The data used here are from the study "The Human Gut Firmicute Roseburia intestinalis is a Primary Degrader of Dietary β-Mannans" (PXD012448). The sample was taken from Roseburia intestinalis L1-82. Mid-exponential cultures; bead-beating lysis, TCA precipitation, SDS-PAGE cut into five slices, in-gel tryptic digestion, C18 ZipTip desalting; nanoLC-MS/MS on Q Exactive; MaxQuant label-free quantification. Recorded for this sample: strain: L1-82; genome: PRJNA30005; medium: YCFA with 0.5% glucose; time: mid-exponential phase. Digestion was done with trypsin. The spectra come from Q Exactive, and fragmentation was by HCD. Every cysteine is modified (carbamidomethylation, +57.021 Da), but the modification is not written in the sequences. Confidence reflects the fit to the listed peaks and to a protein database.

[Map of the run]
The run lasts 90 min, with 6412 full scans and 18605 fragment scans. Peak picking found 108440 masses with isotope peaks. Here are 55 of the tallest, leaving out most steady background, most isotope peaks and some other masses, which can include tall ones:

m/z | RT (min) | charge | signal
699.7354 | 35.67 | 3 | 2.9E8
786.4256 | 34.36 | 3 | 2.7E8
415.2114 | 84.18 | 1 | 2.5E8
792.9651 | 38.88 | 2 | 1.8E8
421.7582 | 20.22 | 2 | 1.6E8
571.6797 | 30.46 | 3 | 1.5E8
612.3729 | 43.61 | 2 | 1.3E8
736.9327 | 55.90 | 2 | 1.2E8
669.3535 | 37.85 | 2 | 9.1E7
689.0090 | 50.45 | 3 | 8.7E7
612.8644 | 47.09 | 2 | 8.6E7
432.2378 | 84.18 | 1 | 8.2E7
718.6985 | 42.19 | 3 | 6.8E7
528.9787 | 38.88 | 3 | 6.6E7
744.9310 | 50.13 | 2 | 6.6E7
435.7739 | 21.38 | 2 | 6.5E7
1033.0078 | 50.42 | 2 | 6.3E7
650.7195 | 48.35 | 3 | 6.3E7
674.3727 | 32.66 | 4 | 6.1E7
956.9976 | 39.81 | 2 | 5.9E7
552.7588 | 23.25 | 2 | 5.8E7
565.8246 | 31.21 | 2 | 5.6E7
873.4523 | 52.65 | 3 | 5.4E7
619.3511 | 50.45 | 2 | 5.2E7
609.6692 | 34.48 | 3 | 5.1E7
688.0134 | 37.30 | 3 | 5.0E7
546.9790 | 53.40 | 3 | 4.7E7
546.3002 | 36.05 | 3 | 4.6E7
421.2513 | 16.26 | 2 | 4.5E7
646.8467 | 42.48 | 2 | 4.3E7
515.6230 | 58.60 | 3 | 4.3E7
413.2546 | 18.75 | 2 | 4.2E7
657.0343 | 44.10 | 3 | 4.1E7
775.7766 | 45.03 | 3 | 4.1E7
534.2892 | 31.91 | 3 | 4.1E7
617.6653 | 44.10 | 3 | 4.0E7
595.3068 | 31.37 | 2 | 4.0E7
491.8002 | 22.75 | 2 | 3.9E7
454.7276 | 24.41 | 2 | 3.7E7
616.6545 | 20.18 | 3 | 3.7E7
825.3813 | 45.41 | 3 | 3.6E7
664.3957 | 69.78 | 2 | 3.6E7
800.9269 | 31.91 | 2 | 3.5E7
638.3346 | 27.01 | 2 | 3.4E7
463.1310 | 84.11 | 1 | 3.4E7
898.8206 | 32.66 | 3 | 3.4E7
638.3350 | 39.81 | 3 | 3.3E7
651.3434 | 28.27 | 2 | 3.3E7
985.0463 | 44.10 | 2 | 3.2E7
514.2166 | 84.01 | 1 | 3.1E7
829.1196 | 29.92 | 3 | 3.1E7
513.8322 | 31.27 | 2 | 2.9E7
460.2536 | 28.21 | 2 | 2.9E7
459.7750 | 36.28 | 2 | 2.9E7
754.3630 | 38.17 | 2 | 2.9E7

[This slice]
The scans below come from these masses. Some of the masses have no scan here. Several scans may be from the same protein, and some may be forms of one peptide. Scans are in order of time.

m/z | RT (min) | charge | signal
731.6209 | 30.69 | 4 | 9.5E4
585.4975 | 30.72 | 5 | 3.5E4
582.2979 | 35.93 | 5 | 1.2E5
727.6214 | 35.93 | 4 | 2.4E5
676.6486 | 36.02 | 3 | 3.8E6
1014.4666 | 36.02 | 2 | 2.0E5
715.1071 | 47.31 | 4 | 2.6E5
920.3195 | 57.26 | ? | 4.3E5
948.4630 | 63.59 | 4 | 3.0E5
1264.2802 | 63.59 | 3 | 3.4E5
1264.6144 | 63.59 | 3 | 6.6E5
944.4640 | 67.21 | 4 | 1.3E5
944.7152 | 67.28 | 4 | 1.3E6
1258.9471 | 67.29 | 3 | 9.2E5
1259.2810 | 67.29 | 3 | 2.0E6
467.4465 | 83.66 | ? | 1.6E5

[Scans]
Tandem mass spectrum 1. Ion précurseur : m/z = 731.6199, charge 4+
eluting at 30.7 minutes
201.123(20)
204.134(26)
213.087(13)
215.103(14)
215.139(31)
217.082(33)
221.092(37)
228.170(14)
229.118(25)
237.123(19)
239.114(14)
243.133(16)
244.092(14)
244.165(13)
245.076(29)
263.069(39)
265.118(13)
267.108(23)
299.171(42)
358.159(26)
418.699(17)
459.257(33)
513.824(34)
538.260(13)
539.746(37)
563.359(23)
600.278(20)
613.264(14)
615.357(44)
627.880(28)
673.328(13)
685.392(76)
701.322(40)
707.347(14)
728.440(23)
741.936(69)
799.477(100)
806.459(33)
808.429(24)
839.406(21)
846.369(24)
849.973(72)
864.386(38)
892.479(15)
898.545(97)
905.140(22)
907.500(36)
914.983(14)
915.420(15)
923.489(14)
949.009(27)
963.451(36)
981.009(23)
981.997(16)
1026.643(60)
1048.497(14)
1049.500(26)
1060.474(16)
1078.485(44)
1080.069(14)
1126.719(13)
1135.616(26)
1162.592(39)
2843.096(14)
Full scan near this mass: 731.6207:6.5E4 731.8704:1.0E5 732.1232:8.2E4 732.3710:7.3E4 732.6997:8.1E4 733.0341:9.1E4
Leading candidate: YGIEHTYVDM(ox)SELDEVKVAIRPNTK
How sure: high, 99%
Not ruled out: nothing close
Source protein: Cys/Met metabolism PLP-dependent enzyme (mccB, C7GD73)
Ion assignments: 201.123 = int. LD-CO | 215.103 = int. VD | 215.139 = int. IE-CO | 217.082 = int. SE | 221.092 = b2 | 228.170 = int. VK | 229.118 = int. LD | 237.123 = int. TY-CO | 239.114 = int. HT | 243.133 = int. IE | 245.076 = int. DE | 263.069 = int. DM(ox) | 265.118 = int. TY | 267.108 = int. EH | 358.159 = int. ELD | 459.257 = y4 | 513.824 = y9 2+ | 539.746 = b9 2+ | 563.359 = y10 2+ | 600.278 = b5 | 613.264 = b10 2+ | 615.357 = y5 | 627.880 = y11 2+ | 673.328 = a6 | 685.392 = y12 2+ | 701.322 = b6 | 728.440 = y6 | 741.936 = y13 2+ | 799.477 = y7 | 806.459 = y14 2+ | 849.973 = y15 2+ | 864.386 = b7 | 898.545 = y8 | 914.983 = y16-NH3 2+ | 923.489 = y16 2+ | 949.009 = y17-CH4SO 2+ | 963.451 = b8 | 981.009 = y17 2+ | 1026.643 = y9 | 1060.474 = b9-H2O | 1078.485 = b9 | 1162.592 = y20 2+

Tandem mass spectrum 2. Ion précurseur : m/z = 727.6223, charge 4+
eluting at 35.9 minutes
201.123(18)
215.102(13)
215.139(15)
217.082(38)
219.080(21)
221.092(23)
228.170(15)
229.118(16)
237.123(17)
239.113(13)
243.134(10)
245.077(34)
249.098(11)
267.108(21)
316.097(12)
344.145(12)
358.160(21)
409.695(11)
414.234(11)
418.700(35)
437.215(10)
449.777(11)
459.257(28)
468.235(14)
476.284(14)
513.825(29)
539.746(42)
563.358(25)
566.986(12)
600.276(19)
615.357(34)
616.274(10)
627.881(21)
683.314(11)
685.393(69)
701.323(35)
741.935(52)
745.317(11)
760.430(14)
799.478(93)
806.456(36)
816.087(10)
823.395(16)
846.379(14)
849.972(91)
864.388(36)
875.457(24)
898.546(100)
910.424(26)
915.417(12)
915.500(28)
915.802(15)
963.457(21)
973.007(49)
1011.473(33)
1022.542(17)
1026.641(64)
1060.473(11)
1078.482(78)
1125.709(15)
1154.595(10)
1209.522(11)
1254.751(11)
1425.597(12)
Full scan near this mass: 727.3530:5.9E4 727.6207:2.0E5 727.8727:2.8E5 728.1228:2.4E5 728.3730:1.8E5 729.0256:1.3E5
Compared with scan 1, this peptide measures about 15.99 Da lighter. The peaks in common include that scan's y9, y9 2+, y10 2+, y11 2+, y12 2+, y13 2+, y14 2+ and y15 2+. Shifted by that mass, divided by the ion's charge: scan 1's y16 2+ to 915.500, y17 2+ to 973.007, y20 2+ to 1154.595.
Leading candidate: YGIEHTYVDMSELDEVKVAIRPNTK
How sure: high, 99%
Not ruled out: nothing close
Source protein: Cys/Met metabolism PLP-dependent enzyme (mccB, C7GD73)
Ion assignments: 201.123 = int. LD-CO | 215.102 = int. VD | 215.139 = int. IE-CO | 217.082 = int. SE | 219.080 = int. MS | 221.092 = b2 | 228.170 = int. VK | 229.118 = int. LD | 239.113 = int. HT | 243.134 = int. IE | 245.077 = int. DE | 249.098 = int. EH-H2O | 267.108 = int. EH | 344.145 = int. DEV | 358.160 = int. ELD | 437.215 = int. GIEH | 449.777 = y8 2+ | 459.257 = y4 | 513.825 = y9 2+ | 539.746 = b9 2+ | 563.358 = y10 2+ | 566.986 = y15 3+ | 600.276 = b5 | 615.357 = y5 | 627.881 = y11 2+ | 683.314 = b6-H2O | 685.393 = y12 2+ | 701.323 = b6 | 741.935 = y13 2+ | 799.478 = y7 | 806.456 = y14 2+ | 846.379 = b7-H2O | 849.972 = y15 2+ | 864.388 = b7 | 898.546 = y8 | 915.500 = y16 2+ | 963.457 = b8 | 973.007 = y17 2+ | 1022.542 = y18 2+ | 1026.641 = y9 | 1060.473 = b9-H2O | 1078.482 = b9 | 1125.709 = y10 | 1154.595 = y20 2+ | 1209.522 = b10 | 1254.751 = y11 | 1425.597 = b12

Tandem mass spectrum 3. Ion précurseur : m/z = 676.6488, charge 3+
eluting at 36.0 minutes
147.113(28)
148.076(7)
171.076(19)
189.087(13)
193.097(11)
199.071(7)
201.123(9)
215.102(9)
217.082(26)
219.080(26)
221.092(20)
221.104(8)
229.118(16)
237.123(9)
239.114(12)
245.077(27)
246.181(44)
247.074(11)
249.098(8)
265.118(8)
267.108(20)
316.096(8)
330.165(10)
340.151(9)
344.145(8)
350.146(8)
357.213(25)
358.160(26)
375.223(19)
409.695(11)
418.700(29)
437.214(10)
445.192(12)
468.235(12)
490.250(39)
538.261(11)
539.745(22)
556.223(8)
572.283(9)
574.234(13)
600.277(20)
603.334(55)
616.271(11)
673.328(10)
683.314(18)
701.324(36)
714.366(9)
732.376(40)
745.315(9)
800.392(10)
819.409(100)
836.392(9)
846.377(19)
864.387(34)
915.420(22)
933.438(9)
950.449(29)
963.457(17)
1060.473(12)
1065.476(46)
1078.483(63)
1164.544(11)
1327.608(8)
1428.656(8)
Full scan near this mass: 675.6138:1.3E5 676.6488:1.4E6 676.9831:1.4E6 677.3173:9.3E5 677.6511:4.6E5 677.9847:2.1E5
Relative to scan 2, this peptide measures about 879.54 Da lighter. The peaks in common include scan 2's b2, b5, b6, b7, b8, b9 and b9 2+. Moved by the same mass: scan 2's y10 to 246.181 (y2 here), y11 to 375.223 (y3 here).
Leading candidate: YGIEHTYVDMSELDEVK
How sure: high, 99%
Not ruled out: nothing close
Source protein: Cys/Met metabolism PLP-dependent enzyme (mccB, C7GD73)
Ion assignments: 147.113 = y1 | 189.087 = int. SE-CO | 193.097 = a2 | 199.071 = int. SE-H2O | 201.123 = int. LD-CO | 215.102 = int. VD | 217.082 = int. SE | 219.080 = int. MS | 221.092 = b2 | 221.104 = int. HT-H2O | 229.118 = int. LD | 237.123 = int. TY-CO | 239.114 = int. HT | 245.077 = int. DE | 246.181 = y2 | 247.074 = int. DM | 249.098 = int. EH-H2O | 265.118 = int. TY | 267.108 = int. EH | 330.165 = int. SEL | 340.151 = int. ELD-H2O | 344.145 = int. DEV | 357.213 = y3-H2O | 358.160 = int. ELD | 375.223 = y3 | 437.214 = int. GIEH | 445.192 = int. SELD | 490.250 = y4 | 539.745 = b9 2+ | 572.283 = a5 | 600.277 = b5 | 603.334 = y5 | 673.328 = a6 | 683.314 = b6-H2O | 701.324 = b6 | 714.366 = y6-H2O | 732.376 = y6 | 819.409 = y7 | 836.392 = a7 | 846.377 = b7-H2O | 864.387 = b7 | 950.449 = y8 | 963.457 = b8 | 1060.473 = b9-H2O | 1065.476 = y9 | 1078.483 = b9 | 1164.544 = y10 | 1327.608 = y11 | 1428.656 = y12

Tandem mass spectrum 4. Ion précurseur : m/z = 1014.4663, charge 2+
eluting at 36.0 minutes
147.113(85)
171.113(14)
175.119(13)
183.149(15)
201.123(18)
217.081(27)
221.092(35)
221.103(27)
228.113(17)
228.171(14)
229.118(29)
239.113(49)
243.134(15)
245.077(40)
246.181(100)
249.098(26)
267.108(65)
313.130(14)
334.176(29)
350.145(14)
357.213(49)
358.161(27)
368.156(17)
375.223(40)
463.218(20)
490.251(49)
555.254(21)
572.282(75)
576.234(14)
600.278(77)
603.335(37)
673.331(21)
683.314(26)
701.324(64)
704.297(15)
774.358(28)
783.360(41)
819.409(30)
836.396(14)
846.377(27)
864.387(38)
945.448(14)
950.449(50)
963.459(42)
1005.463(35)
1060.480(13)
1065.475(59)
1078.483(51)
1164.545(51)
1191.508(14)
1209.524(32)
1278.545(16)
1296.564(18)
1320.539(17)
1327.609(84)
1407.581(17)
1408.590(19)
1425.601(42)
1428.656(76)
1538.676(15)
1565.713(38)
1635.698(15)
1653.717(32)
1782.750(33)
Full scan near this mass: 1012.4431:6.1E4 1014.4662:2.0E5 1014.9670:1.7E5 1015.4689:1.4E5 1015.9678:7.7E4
The same neutral mass as scan 3, in a different charge state and at about the same time. Shared peaks include scan 3's y4, y5, y7, y8, y9, y10, y11 and y12.
Leading candidate: YGIEHTYVDMSELDEVK
How sure: high, 99%
Not ruled out: nothing close
Source protein: Cys/Met metabolism PLP-dependent enzyme (mccB, C7GD73)
Ion assignments: 147.113 = y1 | 171.113 = int. GI | 201.123 = int. LD-CO | 217.081 = int. SE | 221.092 = b2 | 221.103 = int. HT-H2O | 228.171 = y2-H2O | 229.118 = int. LD | 239.113 = int. HT | 243.134 = int. IE | 245.077 = int. DE | 246.181 = y2 | 249.098 = int. EH-H2O | 267.108 = int. EH | 334.176 = b3 | 350.145 = int. EHT-H2O | 357.213 = y3-H2O | 358.161 = int. ELD | 368.156 = int. EHT | 375.223 = y3 | 463.218 = b4 | 490.251 = y4 | 572.282 = a5 | 600.278 = b5 | 603.335 = y5 | 673.331 = a6 | 683.314 = b6-H2O | 701.324 = b6 | 704.297 = b12-H2O 2+ | 774.358 = y13-H2O 2+ | 783.360 = y13 2+ | 819.409 = y7 | 836.396 = a7 | 846.377 = b7-H2O | 864.387 = b7 | 945.448 = b8-H2O | 950.449 = y8 | 963.459 = b8 | 1005.463 = p-H2O 2+ | 1060.480 = b9-H2O | 1065.475 = y9 | 1078.483 = b9 | 1164.545 = y10 | 1191.508 = b10-H2O | 1209.524 = b10 | 1278.545 = b11-H2O | 1296.564 = b11 | 1327.609 = y11 | 1407.581 = b12-H2O | 1408.590 = b12-H2O 13C | 1425.601 = b12 | 1428.656 = y12 | 1538.676 = b13 | 1565.713 = y13 | 1635.698 = b14-H2O | 1653.717 = b14 | 1782.750 = b15

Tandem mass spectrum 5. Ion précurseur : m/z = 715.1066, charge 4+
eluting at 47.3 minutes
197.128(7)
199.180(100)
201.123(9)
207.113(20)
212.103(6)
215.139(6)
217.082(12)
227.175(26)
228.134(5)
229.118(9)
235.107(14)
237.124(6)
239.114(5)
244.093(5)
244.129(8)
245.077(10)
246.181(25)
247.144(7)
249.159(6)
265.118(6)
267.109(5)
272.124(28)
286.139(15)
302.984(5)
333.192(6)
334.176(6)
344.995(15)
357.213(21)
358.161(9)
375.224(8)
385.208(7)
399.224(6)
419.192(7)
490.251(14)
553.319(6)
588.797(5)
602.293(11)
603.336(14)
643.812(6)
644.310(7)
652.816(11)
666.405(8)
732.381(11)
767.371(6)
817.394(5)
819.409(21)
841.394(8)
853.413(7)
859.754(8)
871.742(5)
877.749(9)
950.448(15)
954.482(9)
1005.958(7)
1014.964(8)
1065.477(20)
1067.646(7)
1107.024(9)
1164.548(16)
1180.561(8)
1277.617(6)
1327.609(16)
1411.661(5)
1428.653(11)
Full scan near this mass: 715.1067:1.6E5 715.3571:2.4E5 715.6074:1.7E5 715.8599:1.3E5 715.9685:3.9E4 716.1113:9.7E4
Compared with scan 3, this peptide measures about 829.47 Da heavier. The peaks in common include scan 3's y5, y6, y7, y8, y9, y10, y11 and y12. Moved by the same mass, divided by the ion's charge: scan 3's b9 2+ to 954.482 (b17 2+ here).
Leading candidate: IIGDVFGKYGIEHTYVDMSELDEVK
How sure: high, 99%
Not ruled out: nothing close
Source protein: Cys/Met metabolism PLP-dependent enzyme (mccB, C7GD73)
Ion assignments: 199.180 = a2 | 201.123 = int. LD-CO | 217.082 = int. SE | 227.175 = b2 | 229.118 = int. LD | 237.124 = int. TY-CO | 239.114 = int. HT | 245.077 = int. DE | 246.181 = y2 | 247.144 = int. VF | 265.118 = int. TY | 267.109 = int. EH | 272.124 = int. GDV | 286.139 = int. IGD | 333.192 = int. FGK | 334.176 = int. YGI | 357.213 = y3-H2O | 358.161 = int. ELD | 375.224 = y3 | 385.208 = int. IGDV | 399.224 = b4 | 419.192 = int. GDVF | 490.251 = y4 | 603.336 = y5 | 644.310 = y22 4+ | 732.381 = y6 | 819.409 = y7 | 877.749 = y23 3+ | 950.448 = y8 | 954.482 = b17 2+ | 1005.958 = y17-NH3 2+ | 1065.477 = y9 | 1107.024 = y19 2+ | 1164.548 = y10 | 1180.561 = y20 2+ | 1327.609 = y11 | 1428.653 = y12

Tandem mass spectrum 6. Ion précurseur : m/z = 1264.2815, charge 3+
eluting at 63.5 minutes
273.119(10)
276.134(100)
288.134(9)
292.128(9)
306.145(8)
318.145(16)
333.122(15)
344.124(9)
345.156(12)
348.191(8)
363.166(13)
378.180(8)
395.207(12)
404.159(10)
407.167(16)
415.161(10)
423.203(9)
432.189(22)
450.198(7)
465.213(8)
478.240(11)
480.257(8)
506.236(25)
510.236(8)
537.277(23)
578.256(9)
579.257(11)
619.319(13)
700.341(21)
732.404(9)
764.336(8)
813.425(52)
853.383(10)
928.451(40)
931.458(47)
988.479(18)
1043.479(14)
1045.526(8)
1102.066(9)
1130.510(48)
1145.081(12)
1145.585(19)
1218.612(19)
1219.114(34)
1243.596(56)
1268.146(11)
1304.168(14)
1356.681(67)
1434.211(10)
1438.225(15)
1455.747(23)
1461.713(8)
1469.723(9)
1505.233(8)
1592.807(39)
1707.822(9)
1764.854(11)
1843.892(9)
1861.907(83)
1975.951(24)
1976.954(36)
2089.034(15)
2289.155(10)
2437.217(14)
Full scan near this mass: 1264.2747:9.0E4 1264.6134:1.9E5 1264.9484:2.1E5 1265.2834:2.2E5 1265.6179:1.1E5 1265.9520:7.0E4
Leading candidate: GFAFSSGQAANM(ox)AVFSLLNPGDHVILSDDIYGGTFR
How sure: high, 99%
Not ruled out: nothing close
Source protein: Cys/Met metabolism PLP-dependent enzyme (mccB, C7GD73)
Ion assignments: 273.119 = int. SGQ | 276.134 = b3 | 288.134 = int. AFS-H2O | 306.145 = int. AFS | 318.145 = int. M(ox)AV | 333.122 = int. ANM(ox) | 348.191 = int. FSL | 363.166 = int. GGTF | 395.207 = a4 | 404.159 = int. AANM(ox) | 407.167 = int. PGDH | 423.203 = b4 | 432.189 = int. NM(ox)AV | 465.213 = int. M(ox)AVF | 480.257 = y4 | 506.236 = int. PGDHV | 510.236 = b5 | 537.277 = y5 | 579.257 = b6-H2O | 619.319 = int. PGDHVI | 700.341 = y6 | 764.336 = b8-H2O | 813.425 = y7 | 853.383 = b9 | 928.451 = y8 | 931.458 = y17 2+ | 988.479 = y18 2+ | 1043.479 = y9 | 1130.510 = y10 | 1145.081 = y21 2+ | 1145.585 = y21 2+ 13C | 1218.612 = y22 2+ | 1219.114 = y22 2+ 13C | 1243.596 = y11 | 1268.146 = y23 2+ | 1356.681 = y12 | 1434.211 = y26 2+ | 1455.747 = y13 | 1469.723 = y27 2+ | 1505.233 = y28 2+ | 1592.807 = y14 | 1707.822 = y15 | 1764.854 = y16 | 1843.892 = y17-H2O | 1861.907 = y17 | 1975.951 = y18 | 1976.954 = y18 13C | 2089.034 = y19 | 2289.155 = y21

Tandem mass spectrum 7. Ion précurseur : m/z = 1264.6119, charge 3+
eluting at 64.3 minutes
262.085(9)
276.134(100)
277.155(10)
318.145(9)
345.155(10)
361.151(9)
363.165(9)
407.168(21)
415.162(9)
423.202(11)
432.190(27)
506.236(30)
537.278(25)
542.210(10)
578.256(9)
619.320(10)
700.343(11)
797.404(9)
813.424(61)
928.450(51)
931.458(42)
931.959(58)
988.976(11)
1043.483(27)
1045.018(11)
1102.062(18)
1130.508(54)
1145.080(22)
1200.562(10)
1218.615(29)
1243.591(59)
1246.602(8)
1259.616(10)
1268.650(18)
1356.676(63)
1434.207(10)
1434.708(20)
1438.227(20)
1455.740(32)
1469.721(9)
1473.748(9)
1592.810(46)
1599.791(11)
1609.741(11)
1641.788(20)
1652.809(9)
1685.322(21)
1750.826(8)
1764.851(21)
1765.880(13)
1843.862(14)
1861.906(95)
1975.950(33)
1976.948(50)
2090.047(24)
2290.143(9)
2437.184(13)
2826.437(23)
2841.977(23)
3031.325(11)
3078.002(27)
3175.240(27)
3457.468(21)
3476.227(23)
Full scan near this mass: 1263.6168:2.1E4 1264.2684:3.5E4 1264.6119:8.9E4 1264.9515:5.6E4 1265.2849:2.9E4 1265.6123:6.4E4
Against scan 6, this peptide measures about 0.99 Da heavier. Recurring here: scan 6's y16, y17, y17 2+, y18, y21 2+, y22 2+, y26 2+ and y27 2+.
Leading candidate: GFAFSSGQ(deam)AANM(ox)AVFSLLNPGDHVILSDDIYGGTFR
How sure: low, 60%
Not ruled out: GFAFSSGQAANM(ox)AVFSLLN(deam)PGDHVILSDDIYGGTFR, very low, 15%; GFAFSSGQAAN(deam)M(ox)AVFSLLNPGDHVILSDDIYGGTFR, very low, 10%
Same sequence; the site is what is uncertain.
Source protein: Cys/Met metabolism PLP-dependent enzyme (mccB, C7GD73)
Ion assignments (best match): 262.085 = int. NM(ox) | 276.134 = b3 | 277.155 = int. IY | 318.145 = int. M(ox)AV | 363.165 = int. GGTF | 407.168 = int. PGDH | 423.202 = b4 | 432.190 = int. NM(ox)AV | 506.236 = int. PGDHV | 537.278 = y5 | 619.320 = int. PGDHVI | 700.343 = y6 | 813.424 = y7 | 928.450 = y8 | 931.458 = y17 2+ | 931.959 = y17 2+ 13C | 1043.483 = y9 | 1045.018 = y19 2+ | 1130.508 = y10 | 1145.080 = y21 2+ | 1218.615 = y22 2+ | 1243.591 = y11 | 1356.676 = y12 | 1434.207 = y26 2+ | 1434.708 = y26 2+ 13C | 1455.740 = y13 | 1469.721 = y27 2+ | 1592.810 = y14 | 1641.788 = y31 2+ | 1764.851 = y16 | 1861.906 = y17 | 1975.950 = y18 | 1976.948 = y18 13C

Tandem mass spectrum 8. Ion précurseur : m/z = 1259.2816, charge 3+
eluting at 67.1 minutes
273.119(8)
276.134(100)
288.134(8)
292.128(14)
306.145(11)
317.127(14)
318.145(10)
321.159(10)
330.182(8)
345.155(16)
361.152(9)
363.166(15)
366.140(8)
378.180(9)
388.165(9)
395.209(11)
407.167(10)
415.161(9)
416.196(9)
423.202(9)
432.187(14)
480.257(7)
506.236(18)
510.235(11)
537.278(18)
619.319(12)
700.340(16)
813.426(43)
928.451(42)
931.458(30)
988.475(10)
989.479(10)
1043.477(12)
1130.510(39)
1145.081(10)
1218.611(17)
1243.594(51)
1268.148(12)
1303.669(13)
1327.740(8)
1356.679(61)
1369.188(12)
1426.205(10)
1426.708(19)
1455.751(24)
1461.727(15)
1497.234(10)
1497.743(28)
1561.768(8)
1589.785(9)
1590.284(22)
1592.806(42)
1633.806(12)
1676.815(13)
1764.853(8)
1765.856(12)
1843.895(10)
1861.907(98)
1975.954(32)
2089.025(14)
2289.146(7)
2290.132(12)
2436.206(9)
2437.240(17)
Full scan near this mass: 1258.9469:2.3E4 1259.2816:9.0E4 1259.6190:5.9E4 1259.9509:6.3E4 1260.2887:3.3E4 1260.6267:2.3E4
Leading candidate: GFAFSSGQAANMAVFSLLNPGDHVILSDDIYGGTFR at M+1
How sure: fairly high, 90%
Not ruled out: nothing close
Source protein: Cys/Met metabolism PLP-dependent enzyme (mccB, C7GD73)
Ion assignments: 273.119 = int. SGQ | 276.134 = b3 | 288.134 = int. AFS-H2O | 306.145 = int. AFS | 317.127 = int. ANM | 363.166 = int. GGTF | 388.165 = int. AANM | 395.209 = a4 | 407.167 = int. PGDH | 416.196 = int. NMAV | 423.202 = b4 | 480.257 = y4 | 506.236 = int. PGDHV | 510.235 = b5 | 537.278 = y5 | 619.319 = int. PGDHVI | 700.340 = y6 | 813.426 = y7 | 928.451 = y8 | 931.458 = y17 2+ | 988.475 = y18 2+ | 1043.477 = y9 | 1130.510 = y10 | 1145.081 = y21 2+ | 1218.611 = y22 2+ | 1243.594 = y11 | 1268.148 = y23 2+ | 1303.669 = y24 2+ | 1356.679 = y12 | 1369.188 = y25 2+ | 1426.205 = y26 2+ | 1426.708 = y26 2+ 13C | 1455.751 = y13 | 1461.727 = y27 2+ | 1497.234 = y28 2+ | 1497.743 = y28 2+ 13C | 1589.785 = y30 2+ | 1590.284 = y30 2+ 13C | 1592.806 = y14 | 1676.815 = b33 2+ | 1764.853 = y16 | 1765.856 = y16 13C | 1843.895 = y17-H2O | 1861.907 = y17 | 1975.954 = y18 | 2089.025 = y19 | 2289.146 = y21 | 2290.132 = y21 13C | 2436.206 = y22

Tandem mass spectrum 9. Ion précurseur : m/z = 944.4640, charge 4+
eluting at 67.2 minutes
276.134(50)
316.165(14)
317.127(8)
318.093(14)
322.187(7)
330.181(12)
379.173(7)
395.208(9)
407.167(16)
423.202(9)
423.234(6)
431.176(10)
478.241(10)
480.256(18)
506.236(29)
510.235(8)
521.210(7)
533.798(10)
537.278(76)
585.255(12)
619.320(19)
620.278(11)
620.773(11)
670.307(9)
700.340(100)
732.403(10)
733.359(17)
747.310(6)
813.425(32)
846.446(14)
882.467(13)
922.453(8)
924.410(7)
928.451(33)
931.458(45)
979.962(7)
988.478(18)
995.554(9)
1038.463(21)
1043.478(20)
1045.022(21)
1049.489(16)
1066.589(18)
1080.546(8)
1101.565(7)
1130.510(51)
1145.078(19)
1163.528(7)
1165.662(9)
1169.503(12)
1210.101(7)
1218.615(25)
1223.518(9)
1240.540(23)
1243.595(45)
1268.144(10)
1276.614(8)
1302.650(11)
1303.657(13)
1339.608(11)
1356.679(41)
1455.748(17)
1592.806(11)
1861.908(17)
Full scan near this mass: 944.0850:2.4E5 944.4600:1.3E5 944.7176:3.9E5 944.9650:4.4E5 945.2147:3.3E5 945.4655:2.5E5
Compared with scan 6, this peptide measures about 16.00 Da lighter. Recurring here: scan 6's y13, y14, y17, y17 2+, y18 2+, y21 2+, y22 2+ and y23 2+.
Leading candidate: GFAFSSGQAANMAVFSLLNPGDHVILSDDIYGGTFR
How sure: high, 99%
Not ruled out: nothing close
Source protein: Cys/Met metabolism PLP-dependent enzyme (mccB, C7GD73)
Ion assignments: 276.134 = b3 | 317.127 = int. ANM | 318.093 = int. SDD | 322.187 = y2 | 395.208 = a4 | 407.167 = int. PGDH | 423.202 = b4 | 423.234 = y3 | 431.176 = int. LSDD | 480.256 = y4 | 506.236 = int. PGDHV | 510.235 = b5 | 537.278 = y5 | 619.320 = int. PGDHVI | 700.340 = y6 | 813.425 = y7 | 922.453 = y17-H2O 2+ | 928.451 = y8 | 931.458 = y17 2+ | 979.962 = y18-NH3 2+ | 988.478 = y18 2+ | 1038.463 = b11 | 1043.478 = y9 | 1045.022 = y19 2+ | 1101.565 = y20 2+ | 1130.510 = y10 | 1145.078 = y21 2+ | 1169.503 = b12 | 1218.615 = y22 2+ | 1223.518 = b13-NH3 | 1240.540 = b13 | 1243.595 = y11 | 1268.144 = y23 2+ | 1303.657 = y24 2+ | 1339.608 = b14 | 1356.679 = y12 | 1455.748 = y13 | 1592.806 = y14 | 1861.908 = y17

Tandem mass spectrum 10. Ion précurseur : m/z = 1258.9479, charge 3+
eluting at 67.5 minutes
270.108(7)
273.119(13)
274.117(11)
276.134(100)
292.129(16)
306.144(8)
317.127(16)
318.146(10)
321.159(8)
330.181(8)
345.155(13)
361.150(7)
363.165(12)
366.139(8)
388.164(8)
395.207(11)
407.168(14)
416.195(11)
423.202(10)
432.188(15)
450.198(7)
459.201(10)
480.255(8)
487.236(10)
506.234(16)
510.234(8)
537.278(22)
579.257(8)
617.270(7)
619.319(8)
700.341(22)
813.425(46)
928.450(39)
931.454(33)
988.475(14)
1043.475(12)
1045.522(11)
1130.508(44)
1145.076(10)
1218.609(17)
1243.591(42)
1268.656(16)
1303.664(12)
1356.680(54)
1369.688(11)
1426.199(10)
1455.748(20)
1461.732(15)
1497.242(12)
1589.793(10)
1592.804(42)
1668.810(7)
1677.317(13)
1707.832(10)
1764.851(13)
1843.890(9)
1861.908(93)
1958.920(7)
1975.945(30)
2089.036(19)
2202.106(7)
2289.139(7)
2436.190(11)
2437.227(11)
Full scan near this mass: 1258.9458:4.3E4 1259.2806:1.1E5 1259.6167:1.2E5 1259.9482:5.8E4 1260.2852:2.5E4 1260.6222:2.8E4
Same neutral mass as scan 9, in a different charge state and at about the same time. The peaks in common include that scan's y13, y14, y17, y17 2+, y18 2+, y21 2+, y22 2+ and y24 2+.
Leading candidate: GFAFSSGQAANMAVFSLLNPGDHVILSDDIYGGTFR
How sure: high, 99%
Not ruled out: nothing close
Source protein: Cys/Met metabolism PLP-dependent enzyme (mccB, C7GD73)
Ion assignments: 270.108 = int. PGD | 273.119 = int. SGQ | 276.134 = b3 | 306.144 = int. AFS | 317.127 = int. ANM | 363.165 = int. GGTF | 388.164 = int. AANM | 395.207 = a4 | 407.168 = int. PGDH | 416.195 = int. NMAV | 423.202 = b4 | 480.255 = y4 | 506.234 = int. PGDHV | 510.234 = b5 | 537.278 = y5 | 579.257 = b6-H2O | 619.319 = int. PGDHVI | 700.341 = y6 | 813.425 = y7 | 928.450 = y8 | 931.454 = y17 2+ | 988.475 = y18 2+ | 1043.475 = y9 | 1130.508 = y10 | 1145.076 = y21 2+ | 1218.609 = y22 2+ | 1243.591 = y11 | 1303.664 = y24 2+ | 1356.680 = y12 | 1426.199 = y26 2+ | 1455.748 = y13 | 1461.732 = y27 2+ | 1497.242 = y28 2+ | 1589.793 = y30 2+ | 1592.804 = y14 | 1707.832 = y15 | 1764.851 = y16 | 1843.890 = y17-H2O | 1861.908 = y17 | 1958.920 = y18-NH3 | 1975.945 = y18 | 2089.036 = y19 | 2202.106 = y20 | 2289.139 = y21

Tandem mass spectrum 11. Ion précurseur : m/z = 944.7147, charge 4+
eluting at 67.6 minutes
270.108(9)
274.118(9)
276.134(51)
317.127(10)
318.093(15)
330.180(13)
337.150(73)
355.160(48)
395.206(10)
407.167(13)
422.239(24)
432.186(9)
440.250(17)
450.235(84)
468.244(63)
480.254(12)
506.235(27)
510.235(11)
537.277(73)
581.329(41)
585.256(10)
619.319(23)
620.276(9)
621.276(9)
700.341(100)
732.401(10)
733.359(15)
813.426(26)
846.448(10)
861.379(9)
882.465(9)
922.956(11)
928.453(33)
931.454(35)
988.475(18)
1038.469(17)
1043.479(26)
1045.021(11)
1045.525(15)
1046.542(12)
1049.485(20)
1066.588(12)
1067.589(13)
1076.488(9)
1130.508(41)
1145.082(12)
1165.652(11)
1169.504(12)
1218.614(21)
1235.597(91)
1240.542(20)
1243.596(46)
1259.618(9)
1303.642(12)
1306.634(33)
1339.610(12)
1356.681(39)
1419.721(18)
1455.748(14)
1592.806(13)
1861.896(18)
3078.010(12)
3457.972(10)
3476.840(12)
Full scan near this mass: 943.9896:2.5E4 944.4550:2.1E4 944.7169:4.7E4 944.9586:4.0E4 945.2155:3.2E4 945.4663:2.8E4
Leading candidate: GFAFSSGQAANMAVFSLLNPGDHVILSDDIYGGTFR at M+1
How sure: high, 99%
Not ruled out: nothing close
Source protein: Cys/Met metabolism PLP-dependent enzyme (mccB, C7GD73)
Ion assignments: 270.108 = int. PGD | 276.134 = b3 | 317.127 = int. ANM | 318.093 = int. SDD | 407.167 = int. PGDH | 480.254 = y4 | 506.235 = int. PGDHV | 510.235 = b5 | 537.277 = y5 | 619.319 = int. PGDHVI | 700.341 = y6 | 813.426 = y7 | 928.453 = y8 | 931.454 = y17 2+ | 988.475 = y18 2+ | 1038.469 = b11 | 1043.479 = y9 | 1045.021 = y19 2+ | 1045.525 = y19 2+ 13C | 1130.508 = y10 | 1145.082 = y21 2+ | 1169.504 = b12 | 1218.614 = y22 2+ | 1240.542 = b13 | 1243.596 = y11 | 1339.610 = b14 | 1356.681 = y12 | 1455.748 = y13 | 1592.806 = y14 | 1861.896 = y17

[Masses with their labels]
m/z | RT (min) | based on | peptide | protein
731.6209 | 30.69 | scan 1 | YGIEHTYVDM(ox)SELDEVKVAIRPNTK | mccB
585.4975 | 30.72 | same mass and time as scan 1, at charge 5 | YGIEHTYVDM(ox)SELDEVKVAIRPNTK | mccB
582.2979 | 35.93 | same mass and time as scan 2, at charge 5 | YGIEHTYVDMSELDEVKVAIRPNTK | mccB
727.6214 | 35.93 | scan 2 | YGIEHTYVDMSELDEVKVAIRPNTK | mccB
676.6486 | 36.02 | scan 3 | YGIEHTYVDMSELDEVK | mccB
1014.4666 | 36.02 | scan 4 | YGIEHTYVDMSELDEVK | mccB
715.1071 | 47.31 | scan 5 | IIGDVFGKYGIEHTYVDMSELDEVK | mccB
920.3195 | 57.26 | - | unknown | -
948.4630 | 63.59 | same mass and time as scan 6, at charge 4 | GFAFSSGQAANM(ox)AVFSLLNPGDHVILSDDIYGGTFR | mccB
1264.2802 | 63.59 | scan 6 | GFAFSSGQAANM(ox)AVFSLLNPGDHVILSDDIYGGTFR | mccB
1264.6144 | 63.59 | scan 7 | GFAFSSGQ(deam)AANM(ox)AVFSLLNPGDHVILSDDIYGGTFR (site uncertain) | mccB
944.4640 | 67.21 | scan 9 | GFAFSSGQAANMAVFSLLNPGDHVILSDDIYGGTFR | mccB
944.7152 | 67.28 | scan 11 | GFAFSSGQAANMAVFSLLNPGDHVILSDDIYGGTFR at M+1 | mccB
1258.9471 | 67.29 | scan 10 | GFAFSSGQAANMAVFSLLNPGDHVILSDDIYGGTFR | mccB
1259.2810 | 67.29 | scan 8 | GFAFSSGQAANMAVFSLLNPGDHVILSDDIYGGTFR at M+1 | mccB
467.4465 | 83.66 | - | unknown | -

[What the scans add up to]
- Scans 1, 2, 3, 4, 5, 6, 7, 8, 9, 10 and 11: 4 peptides of Cys/Met metabolism PLP-dependent enzyme (mccB, C7GD73). These scans cover residues 83-151 of its 394 residues.